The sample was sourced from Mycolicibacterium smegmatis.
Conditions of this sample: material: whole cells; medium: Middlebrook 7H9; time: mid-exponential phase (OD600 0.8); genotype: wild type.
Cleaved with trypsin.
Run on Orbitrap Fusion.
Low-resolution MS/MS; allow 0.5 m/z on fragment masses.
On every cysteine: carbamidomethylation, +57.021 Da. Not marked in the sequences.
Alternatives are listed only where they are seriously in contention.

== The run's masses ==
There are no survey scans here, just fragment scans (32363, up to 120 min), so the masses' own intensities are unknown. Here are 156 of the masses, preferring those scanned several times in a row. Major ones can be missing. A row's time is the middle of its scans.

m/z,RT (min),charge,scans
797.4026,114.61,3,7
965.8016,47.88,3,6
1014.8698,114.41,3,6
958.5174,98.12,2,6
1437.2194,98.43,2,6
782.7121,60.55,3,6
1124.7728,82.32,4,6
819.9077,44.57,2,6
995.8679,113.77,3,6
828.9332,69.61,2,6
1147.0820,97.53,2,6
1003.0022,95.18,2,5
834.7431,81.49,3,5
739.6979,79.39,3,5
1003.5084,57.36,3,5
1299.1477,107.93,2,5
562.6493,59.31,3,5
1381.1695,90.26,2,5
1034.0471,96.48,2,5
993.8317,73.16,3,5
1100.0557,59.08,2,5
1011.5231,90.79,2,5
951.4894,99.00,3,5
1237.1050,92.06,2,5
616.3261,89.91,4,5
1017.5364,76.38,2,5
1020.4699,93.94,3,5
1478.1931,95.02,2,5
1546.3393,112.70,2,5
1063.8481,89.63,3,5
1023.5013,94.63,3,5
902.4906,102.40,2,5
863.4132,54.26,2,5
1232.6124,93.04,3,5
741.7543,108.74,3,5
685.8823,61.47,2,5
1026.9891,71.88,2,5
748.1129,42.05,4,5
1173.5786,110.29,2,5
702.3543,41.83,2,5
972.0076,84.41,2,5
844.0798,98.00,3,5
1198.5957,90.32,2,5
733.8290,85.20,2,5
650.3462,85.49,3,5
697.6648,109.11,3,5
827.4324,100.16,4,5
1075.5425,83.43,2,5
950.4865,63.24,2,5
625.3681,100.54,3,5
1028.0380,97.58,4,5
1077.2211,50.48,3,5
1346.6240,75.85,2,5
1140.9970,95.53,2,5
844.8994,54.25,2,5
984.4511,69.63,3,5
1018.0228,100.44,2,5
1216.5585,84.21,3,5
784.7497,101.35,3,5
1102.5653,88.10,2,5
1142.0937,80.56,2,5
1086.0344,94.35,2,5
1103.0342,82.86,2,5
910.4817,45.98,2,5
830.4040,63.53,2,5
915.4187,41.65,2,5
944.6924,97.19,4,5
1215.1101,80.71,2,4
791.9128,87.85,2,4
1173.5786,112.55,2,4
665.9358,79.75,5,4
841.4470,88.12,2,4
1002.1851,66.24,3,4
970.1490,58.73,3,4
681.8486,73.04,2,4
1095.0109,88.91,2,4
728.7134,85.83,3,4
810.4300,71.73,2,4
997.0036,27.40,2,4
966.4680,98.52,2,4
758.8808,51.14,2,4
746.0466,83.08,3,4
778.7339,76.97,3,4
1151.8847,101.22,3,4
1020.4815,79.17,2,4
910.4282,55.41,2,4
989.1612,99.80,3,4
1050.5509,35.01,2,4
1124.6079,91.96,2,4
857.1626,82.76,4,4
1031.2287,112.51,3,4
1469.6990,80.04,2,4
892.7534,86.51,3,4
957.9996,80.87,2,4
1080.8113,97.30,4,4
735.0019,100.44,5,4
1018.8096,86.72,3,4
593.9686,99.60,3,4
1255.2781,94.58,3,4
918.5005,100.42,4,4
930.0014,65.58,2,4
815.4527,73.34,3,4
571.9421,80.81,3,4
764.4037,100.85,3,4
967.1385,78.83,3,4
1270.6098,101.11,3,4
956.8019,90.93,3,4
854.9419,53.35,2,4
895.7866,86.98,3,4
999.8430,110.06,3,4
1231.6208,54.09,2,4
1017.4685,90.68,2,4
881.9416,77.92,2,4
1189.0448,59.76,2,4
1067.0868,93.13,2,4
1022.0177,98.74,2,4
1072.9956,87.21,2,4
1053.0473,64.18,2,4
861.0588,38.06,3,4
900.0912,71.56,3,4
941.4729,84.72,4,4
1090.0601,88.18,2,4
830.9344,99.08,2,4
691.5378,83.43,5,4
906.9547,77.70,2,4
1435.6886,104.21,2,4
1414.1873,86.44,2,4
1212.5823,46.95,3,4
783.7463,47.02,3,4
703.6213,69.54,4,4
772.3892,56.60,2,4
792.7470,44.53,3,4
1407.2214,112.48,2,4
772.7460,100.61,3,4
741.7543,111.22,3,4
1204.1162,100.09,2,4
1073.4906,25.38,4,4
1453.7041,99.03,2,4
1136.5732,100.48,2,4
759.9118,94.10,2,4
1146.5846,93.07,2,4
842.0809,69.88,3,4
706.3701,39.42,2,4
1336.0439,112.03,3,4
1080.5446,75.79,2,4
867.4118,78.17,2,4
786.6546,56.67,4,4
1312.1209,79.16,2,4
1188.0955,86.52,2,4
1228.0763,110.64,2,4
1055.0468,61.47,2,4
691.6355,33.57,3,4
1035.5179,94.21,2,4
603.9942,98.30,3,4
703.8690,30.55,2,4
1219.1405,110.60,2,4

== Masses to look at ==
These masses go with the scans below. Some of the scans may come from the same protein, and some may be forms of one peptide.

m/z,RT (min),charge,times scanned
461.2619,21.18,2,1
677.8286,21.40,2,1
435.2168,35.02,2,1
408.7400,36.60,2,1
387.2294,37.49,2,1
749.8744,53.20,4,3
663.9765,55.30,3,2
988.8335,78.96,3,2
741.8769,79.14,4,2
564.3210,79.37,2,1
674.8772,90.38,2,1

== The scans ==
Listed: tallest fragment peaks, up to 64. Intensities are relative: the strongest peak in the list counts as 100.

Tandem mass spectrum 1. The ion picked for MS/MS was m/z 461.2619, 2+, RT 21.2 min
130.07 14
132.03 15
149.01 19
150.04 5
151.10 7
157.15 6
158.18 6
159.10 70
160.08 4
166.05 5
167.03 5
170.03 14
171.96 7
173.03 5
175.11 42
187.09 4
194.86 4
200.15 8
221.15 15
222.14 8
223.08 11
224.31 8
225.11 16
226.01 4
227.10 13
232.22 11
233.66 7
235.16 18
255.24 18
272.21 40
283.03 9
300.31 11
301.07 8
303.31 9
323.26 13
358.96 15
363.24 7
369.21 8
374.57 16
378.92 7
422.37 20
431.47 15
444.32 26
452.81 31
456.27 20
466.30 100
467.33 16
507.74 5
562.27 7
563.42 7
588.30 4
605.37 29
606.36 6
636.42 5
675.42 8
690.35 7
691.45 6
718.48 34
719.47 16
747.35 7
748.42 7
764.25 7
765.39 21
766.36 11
Putative peptide: WLRPHGR
Posterior probability: 0.98
Matched peaks:
y1: 175.11
y2: 232.22
y3: 369.21
y4: 466.30
y4++: 233.66
b2: 300.31
b3: 456.27
b5: 690.35
b6: 747.35
y1-H2O: 157.15
y5-NH3: 605.37
a2: 272.21
y4 M+1: 467.33
y5-NH3 M+1: 606.36

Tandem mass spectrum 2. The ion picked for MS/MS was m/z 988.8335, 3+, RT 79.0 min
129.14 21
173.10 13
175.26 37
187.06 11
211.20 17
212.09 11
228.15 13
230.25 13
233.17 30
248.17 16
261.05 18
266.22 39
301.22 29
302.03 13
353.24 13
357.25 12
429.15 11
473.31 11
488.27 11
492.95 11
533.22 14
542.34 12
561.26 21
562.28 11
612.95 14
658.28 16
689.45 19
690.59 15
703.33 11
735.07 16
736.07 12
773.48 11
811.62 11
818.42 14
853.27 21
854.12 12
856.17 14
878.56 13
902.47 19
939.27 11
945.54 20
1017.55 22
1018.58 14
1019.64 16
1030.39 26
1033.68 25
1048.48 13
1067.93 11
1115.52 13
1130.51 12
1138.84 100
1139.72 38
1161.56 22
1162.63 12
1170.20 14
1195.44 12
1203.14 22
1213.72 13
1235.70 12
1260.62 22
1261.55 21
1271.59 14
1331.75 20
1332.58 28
Putative peptide: FIYHKPLLAGDQLHAVMEIMSHEER
Posterior probability: 0.99
Matched peaks:
y1: 175.26
y8: 1030.39
y9: 1161.56
y10: 1260.62
y11: 1331.75
y12++: 735.07
y18++: 1033.68
y20++: 1138.84
y22++: 1271.59
b2: 261.05
b4: 561.26
b5: 689.45
b9++: 542.34
b15++: 853.27
a2: 233.17
b16++ or y23+++: 902.47
y9 M+1: 1162.63
y10 M+1: 1261.55

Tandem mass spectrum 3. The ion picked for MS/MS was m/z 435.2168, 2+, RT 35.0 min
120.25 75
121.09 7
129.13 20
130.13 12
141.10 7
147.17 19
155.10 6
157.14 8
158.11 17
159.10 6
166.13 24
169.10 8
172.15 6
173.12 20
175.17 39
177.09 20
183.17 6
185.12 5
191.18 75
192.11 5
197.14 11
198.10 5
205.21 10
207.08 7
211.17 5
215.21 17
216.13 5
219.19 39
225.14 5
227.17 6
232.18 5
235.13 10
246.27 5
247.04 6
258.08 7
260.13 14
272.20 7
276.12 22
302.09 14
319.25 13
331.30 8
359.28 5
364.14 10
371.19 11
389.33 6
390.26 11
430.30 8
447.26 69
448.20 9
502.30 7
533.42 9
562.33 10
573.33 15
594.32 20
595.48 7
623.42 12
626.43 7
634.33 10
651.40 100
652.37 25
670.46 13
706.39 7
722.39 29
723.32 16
Putative peptide: FAGFGASGR
Posterior probability: 0.99
Matched peaks:
y1: 175.17
y2: 232.18
y3: 319.25
y4: 390.26
y5: 447.26
y6: 594.32
y7: 651.40
y8: 722.39
b2: 219.19
b3: 276.12
y1-H2O: 157.14
y1-NH3: 158.11
y5-NH3: 430.30
y7-NH3: 634.33
b3-H2O: 258.08
a2: 191.18
y2-NH3 or y5-H2O++: 215.21
y5 M+1: 448.20
y6 M+1: 595.48
y7 M+1: 652.37
y8 M+1: 723.32

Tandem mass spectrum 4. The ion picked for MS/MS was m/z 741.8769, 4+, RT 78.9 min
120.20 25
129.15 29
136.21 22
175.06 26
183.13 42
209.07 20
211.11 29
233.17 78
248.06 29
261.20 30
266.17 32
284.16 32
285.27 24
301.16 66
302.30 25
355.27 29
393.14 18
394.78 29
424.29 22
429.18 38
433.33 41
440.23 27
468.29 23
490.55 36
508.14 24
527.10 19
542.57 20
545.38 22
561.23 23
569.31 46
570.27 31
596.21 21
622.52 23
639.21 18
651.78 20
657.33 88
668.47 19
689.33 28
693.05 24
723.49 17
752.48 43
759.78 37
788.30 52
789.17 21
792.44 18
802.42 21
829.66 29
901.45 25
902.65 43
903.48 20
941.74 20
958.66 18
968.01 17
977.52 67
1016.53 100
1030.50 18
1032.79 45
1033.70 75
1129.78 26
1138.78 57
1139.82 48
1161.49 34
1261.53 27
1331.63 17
The same neutral mass as scan 2, in a different charge state and at about the same time. The peaks in common include scan 2's b4, b9++, y1, y8, y9, y11, y18++ and y20++.
Putative peptide: FIYHKPLLAGDQLHAVMEIMSHEER
Posterior probability: 0.99
Matched peaks:
y1: 175.06
y3: 433.33
y4: 570.27
y5: 657.33
y6: 788.30
y6++: 394.78
y7: 901.45
y8: 1030.50
y9: 1161.49
y11: 1331.63
y12+++: 490.55
y16++: 941.74
y17+++: 651.78
y18++: 1033.70
y20++: 1138.78
y20+++: 759.78
y21+++: 802.42
b2: 261.20
b3: 424.29
b4: 561.23
b9++: 542.57
b14+++: 545.38
b15+++: 569.31
b16++: 902.65
b18++: 1032.79
y5-H2O: 639.21
y20-H2O++: 1129.78
a2: 233.17
b17++ or y17-H2O++: 968.01
immonium F: 120.20
immonium Y: 136.21
y6 M+1: 789.17

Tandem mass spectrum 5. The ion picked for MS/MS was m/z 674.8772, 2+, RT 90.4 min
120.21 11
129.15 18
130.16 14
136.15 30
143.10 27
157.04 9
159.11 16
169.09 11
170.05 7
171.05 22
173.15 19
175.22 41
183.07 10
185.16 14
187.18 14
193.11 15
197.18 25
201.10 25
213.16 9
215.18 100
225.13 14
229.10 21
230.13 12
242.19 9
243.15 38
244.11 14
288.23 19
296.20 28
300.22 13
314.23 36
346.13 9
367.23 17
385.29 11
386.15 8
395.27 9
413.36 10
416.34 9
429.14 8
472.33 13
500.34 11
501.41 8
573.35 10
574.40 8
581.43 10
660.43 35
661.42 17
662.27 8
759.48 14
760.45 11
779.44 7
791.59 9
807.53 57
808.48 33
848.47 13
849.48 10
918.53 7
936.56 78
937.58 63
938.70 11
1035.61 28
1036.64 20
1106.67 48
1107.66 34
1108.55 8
Putative peptide: EIAVEFSTALLR
Posterior probability: 0.99
Matched peaks:
y1: 175.22
y2: 288.23
y4: 472.33
y5: 573.35
y6: 660.43
y7: 807.53
y8: 936.56
y9: 1035.61
y10: 1106.67
b2: 243.15
b3: 314.23
b4: 413.36
y8-H2O: 918.53
b2-H2O: 225.13
b3-H2O: 296.20
b4-H2O: 395.27
a2: 215.18
a4: 385.29
immonium F: 120.21
y6 M+1: 661.42
y7 M+1: 808.48
y9 M+1: 1036.64
y10 M+1: 1107.66

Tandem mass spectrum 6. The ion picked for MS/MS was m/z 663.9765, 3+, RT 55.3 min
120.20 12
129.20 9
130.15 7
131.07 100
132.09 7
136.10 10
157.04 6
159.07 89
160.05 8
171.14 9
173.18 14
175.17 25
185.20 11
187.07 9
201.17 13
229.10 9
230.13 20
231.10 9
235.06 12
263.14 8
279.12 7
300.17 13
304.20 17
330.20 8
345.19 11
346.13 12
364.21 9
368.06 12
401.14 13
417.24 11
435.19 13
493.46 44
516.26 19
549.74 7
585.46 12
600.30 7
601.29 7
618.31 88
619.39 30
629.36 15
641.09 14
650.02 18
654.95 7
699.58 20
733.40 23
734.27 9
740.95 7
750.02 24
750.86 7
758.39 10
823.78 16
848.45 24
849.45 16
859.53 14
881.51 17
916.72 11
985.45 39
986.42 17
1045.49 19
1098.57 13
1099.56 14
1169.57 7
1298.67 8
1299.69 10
Putative peptide: SAADFTVEALHDDPTSSAR
Posterior probability: 0.99
Matched peaks:
y1: 175.17
y6: 618.31
y7: 733.40
y8: 848.45
y9: 985.45
y9++: 493.46
y10: 1098.57
y10++: 549.74
y11: 1169.57
y11++: 585.46
y12: 1298.67
y12++: 650.02
y13++: 699.58
y14++: 750.02
y15++: 823.78
y17++: 916.72
b2: 159.07
b3: 230.13
b4: 345.19
b12++: 629.36
y1-H2O: 157.04
y2-NH3: 229.10
y6-H2O: 600.30
y6-NH3: 601.29
y14-H2O++: 740.95
a2: 131.07
immonium F: 120.20
y6 M+1: 619.39
y7 M+1: 734.27
y8 M+1: 849.45
y9 M+1: 986.42

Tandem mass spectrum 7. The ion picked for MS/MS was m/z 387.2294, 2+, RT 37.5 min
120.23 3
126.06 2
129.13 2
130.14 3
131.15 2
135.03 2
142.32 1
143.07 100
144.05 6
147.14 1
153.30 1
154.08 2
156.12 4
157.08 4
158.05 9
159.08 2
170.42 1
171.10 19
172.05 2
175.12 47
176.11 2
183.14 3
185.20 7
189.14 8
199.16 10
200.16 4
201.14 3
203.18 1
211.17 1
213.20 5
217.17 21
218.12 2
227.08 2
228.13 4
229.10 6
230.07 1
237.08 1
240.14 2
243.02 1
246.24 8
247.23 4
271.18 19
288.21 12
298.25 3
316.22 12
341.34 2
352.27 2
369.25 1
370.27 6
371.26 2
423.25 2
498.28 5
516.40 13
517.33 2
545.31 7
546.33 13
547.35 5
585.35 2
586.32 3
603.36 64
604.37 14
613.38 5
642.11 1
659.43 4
Putative peptide: VADVITR
Posterior probability: 0.30
Next best: GLSEVLR (0.25)
Matched peaks for the leading candidate:
y1: 175.12
y5: 603.36
b2: 171.10
b5: 498.28
y1-NH3: 158.05
y5-H2O: 585.35
y5-NH3: 586.32
a2: 143.07
y5 M+1: 604.37

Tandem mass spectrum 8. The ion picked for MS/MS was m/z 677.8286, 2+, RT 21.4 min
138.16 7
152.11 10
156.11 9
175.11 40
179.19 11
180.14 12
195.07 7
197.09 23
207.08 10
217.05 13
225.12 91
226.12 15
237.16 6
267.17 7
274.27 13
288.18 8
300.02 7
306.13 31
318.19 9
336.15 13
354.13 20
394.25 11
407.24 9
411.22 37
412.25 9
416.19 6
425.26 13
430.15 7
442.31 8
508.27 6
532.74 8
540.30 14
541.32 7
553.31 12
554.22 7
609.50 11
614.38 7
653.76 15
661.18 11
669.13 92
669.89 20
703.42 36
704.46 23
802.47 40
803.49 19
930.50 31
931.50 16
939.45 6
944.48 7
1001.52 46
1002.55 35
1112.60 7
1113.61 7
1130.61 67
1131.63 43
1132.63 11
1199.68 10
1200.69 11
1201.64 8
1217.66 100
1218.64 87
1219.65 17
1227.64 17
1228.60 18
Putative peptide: HSEAQVYEHVR
Posterior probability: 0.99
Matched peaks:
y1: 175.11
y2: 274.27
y3: 411.22
y4: 540.30
y5: 703.42
y6: 802.47
y7: 930.50
y8: 1001.52
y9: 1130.61
y10: 1217.66
y10++: 609.50
b2: 225.12
b3: 354.13
b4: 425.26
b5: 553.31
b8: 944.48
y3-NH3: 394.25
y9-H2O: 1112.60
y10-H2O: 1199.68
b2-H2O: 207.08
b3-H2O: 336.15
b4-H2O: 407.24
a2: 197.09
prec-H2O++: 669.13
y3 M+1: 412.25
y6 M+1: 803.49
y7 M+1: 931.50
y8 M+1: 1002.55
y9 M+1: 1131.63
y10 M+1: 1218.64

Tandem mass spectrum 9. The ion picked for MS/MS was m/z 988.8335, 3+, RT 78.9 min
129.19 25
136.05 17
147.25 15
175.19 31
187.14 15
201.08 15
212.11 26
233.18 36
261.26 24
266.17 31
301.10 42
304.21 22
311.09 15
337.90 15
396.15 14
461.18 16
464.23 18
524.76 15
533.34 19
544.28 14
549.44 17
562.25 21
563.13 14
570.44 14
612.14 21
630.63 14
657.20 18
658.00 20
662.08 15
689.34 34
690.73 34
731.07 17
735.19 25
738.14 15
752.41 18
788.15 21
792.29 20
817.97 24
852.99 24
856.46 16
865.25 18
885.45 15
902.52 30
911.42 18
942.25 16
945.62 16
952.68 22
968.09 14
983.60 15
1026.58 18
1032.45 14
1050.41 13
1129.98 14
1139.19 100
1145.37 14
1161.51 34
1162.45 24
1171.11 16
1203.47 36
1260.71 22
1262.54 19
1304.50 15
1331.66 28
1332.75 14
The same precursor as scan 2 and at about the same time. Recurring here: that scan's b2, b15++, y1, y9, y10, y11 and y12++.
Putative peptide: FIYHKPLLAGDQLHAVMEIMSHEER
Posterior probability: 0.99
Matched peaks:
y1: 175.19
y2: 304.21
y4: 570.44
y5: 657.20
y9: 1161.51
y10: 1260.71
y11: 1331.66
y12++: 735.19
b2: 261.26
b15++: 852.99
b18++: 1032.45
a2: 233.18
a4 or b9-H2O++: 533.34
b5 or y18+++: 689.34
b16++ or y23+++: 902.52
b17++ or y17-H2O++: 968.09
immonium Y: 136.05
y9 M+1: 1162.45
y11 M+1: 1332.75

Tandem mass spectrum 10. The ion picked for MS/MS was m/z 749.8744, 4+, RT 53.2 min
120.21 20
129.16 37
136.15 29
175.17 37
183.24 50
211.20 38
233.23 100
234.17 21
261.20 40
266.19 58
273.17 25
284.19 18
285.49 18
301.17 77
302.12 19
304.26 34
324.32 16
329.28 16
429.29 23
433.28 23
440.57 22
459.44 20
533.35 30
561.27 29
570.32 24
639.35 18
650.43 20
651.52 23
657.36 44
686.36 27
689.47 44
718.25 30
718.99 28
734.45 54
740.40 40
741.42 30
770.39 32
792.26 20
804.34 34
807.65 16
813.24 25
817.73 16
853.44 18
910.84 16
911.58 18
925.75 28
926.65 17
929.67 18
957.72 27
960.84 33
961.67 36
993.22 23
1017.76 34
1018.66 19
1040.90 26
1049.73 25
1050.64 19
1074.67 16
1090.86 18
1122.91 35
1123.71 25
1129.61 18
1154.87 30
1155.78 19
Relative to scan 2, this peptide measures about 31.99 Da heavier. Recurring here: scan 2's b2, b4, b5 and y1. Moved by the same mass, divided by the ion's charge: that scan's y18++ to 1049.73, y20++ to 1154.87.
Putative peptide: FIYHKPLLAGDQLHAVM[Oxidation]EIM[Oxidation]SHEER
Posterior probability: 0.99
Matched peaks:
y1: 175.17
y2: 304.26
y3: 433.28
y4: 570.32
y5: 657.36
y5++: 329.28
y6: 804.34
y7++: 459.44
y13++: 807.65
y16++: 957.72
y17++: 993.22
y18++: 1049.73
y20++: 1154.87
y20+++: 770.39
b2: 261.20
b4: 561.27
b5: 689.47
b14++: 817.73
y5-H2O: 639.35
a2: 233.23
a4 or b9-H2O++: 533.35
immonium F: 120.21
immonium Y: 136.15

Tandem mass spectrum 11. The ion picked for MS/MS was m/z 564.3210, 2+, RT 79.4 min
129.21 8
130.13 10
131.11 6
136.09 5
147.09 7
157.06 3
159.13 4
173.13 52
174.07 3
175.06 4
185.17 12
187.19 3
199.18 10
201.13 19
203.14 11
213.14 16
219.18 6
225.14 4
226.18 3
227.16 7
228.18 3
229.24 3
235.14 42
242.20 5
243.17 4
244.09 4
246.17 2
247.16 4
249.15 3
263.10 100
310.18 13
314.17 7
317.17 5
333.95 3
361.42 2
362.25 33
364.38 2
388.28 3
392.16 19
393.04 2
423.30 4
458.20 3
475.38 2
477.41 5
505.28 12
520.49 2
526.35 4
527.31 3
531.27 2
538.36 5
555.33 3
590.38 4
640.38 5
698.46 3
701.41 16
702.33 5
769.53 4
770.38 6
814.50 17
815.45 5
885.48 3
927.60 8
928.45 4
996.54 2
Putative peptide: SLILYDIYK
Posterior probability: 0.99
Matched peaks:
y1: 147.09
y2: 310.18
y3: 423.30
y4: 538.36
y5: 701.41
y6: 814.50
y7: 927.60
b2: 201.13
b3: 314.17
b5: 590.38
y1-NH3: 130.13
a2: 173.13
prec-H2O++: 555.33
immonium Y: 136.09
y5 M+1: 702.33
y6 M+1: 815.45
y7 M+1: 928.45

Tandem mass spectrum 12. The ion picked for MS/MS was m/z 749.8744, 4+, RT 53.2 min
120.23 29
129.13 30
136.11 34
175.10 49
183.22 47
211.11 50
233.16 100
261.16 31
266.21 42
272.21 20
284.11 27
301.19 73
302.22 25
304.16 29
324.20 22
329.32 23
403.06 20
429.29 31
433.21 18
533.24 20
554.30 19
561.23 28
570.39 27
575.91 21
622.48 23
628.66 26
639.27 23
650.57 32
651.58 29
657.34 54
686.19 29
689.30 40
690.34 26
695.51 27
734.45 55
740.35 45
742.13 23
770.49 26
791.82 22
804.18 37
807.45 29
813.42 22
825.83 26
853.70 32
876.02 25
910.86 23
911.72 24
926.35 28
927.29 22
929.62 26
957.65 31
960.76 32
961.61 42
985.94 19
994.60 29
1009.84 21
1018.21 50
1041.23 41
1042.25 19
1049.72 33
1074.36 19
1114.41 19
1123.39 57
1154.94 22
Same precursor as scan 10 and at about the same time. Recurring here: scan 10's y4, y5, y5++, y6, y13++, y16++, y18++ and y20++.
Putative peptide: FIYHKPLLAGDQLHAVM[Oxidation]EIM[Oxidation]SHEER
Posterior probability: 0.99
Matched peaks:
y1: 175.10
y2: 304.16
y3: 433.21
y4: 570.39
y5: 657.34
y5++: 329.32
y6: 804.18
y13++: 807.45
y16++: 957.65
y18++: 1049.72
y20++: 1154.94
b2: 261.16
b4: 561.23
b5: 689.30
y5-H2O: 639.27
b8-H2O: 994.60
a2: 233.16
immonium Y: 136.11

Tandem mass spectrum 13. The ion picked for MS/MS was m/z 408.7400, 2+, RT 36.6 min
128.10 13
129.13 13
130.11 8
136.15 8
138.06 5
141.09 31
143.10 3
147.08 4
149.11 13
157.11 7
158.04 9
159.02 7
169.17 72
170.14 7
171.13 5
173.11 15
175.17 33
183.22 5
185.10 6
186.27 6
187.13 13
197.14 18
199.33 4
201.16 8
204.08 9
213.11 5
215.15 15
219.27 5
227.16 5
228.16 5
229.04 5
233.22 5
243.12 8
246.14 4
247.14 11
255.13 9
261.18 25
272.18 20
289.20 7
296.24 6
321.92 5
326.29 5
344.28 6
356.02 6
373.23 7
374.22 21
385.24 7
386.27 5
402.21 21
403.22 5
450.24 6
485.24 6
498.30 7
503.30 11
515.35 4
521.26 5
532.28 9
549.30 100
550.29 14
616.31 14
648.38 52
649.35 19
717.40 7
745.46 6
Putative peptide: APVFLNR
Posterior probability: 0.99
Matched peaks:
y1: 175.17
y2: 289.20
y3: 402.21
y4: 549.30
y5: 648.38
y6: 745.46
y6++: 373.23
b2: 169.17
y1-H2O: 157.11
y1-NH3: 158.04
y2-NH3: 272.18
y3-NH3: 385.24
y4-NH3: 532.28
a2: 141.09
y3 M+1: 403.22
y4 M+1: 550.29
y5 M+1: 649.35

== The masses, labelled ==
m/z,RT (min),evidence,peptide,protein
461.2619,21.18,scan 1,WLRPHGR,Transcriptional regulatory protein (Possibly TetR-family) (I7FCH9)
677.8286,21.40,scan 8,HSEAQVYEHVR,Transcriptional regulatory protein (Possibly TetR-family) (I7FCH9)
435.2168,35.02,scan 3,FAGFGASGR,Glycine/D-amino acid oxidase (A0R696)
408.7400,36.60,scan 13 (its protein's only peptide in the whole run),APVFLNR,"Hydrolase, carbon-nitrogen family (I7FFC2) (rests on one peptide)"
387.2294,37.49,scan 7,VADVITR (only a guess),"Glycine/D-amino acid oxidase (A0R696), if the peptide is right"
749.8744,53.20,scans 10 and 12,FIYHKPLLAGDQLHAVM[Oxidation]EIM[Oxidation]SHEER,UPF0336 protein MSMEI_1304 (I7FFY1)
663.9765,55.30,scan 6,SAADFTVEALHDDPTSSAR,Transcriptional regulatory protein (Possibly TetR-family) (I7FCH9)
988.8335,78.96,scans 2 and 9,FIYHKPLLAGDQLHAVMEIMSHEER,UPF0336 protein MSMEI_1304 (I7FFY1)
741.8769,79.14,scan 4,FIYHKPLLAGDQLHAVMEIMSHEER,UPF0336 protein MSMEI_1304 (I7FFY1)
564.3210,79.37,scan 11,SLILYDIYK,Transcriptional regulatory protein (Possibly TetR-family) (I7FCH9)
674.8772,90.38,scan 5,EIAVEFSTALLR,Transcriptional regulatory protein (Possibly TetR-family) (I7FCH9)

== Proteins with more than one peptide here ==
- Scans 1, 5, 6, 8 and 11: 5 peptides of Transcriptional regulatory protein (Possibly TetR-family) (MSMEI_0116, I7FCH9). These scans cover residues 55-82, 127-137, 171-177 and 182-193 of its 219 residues.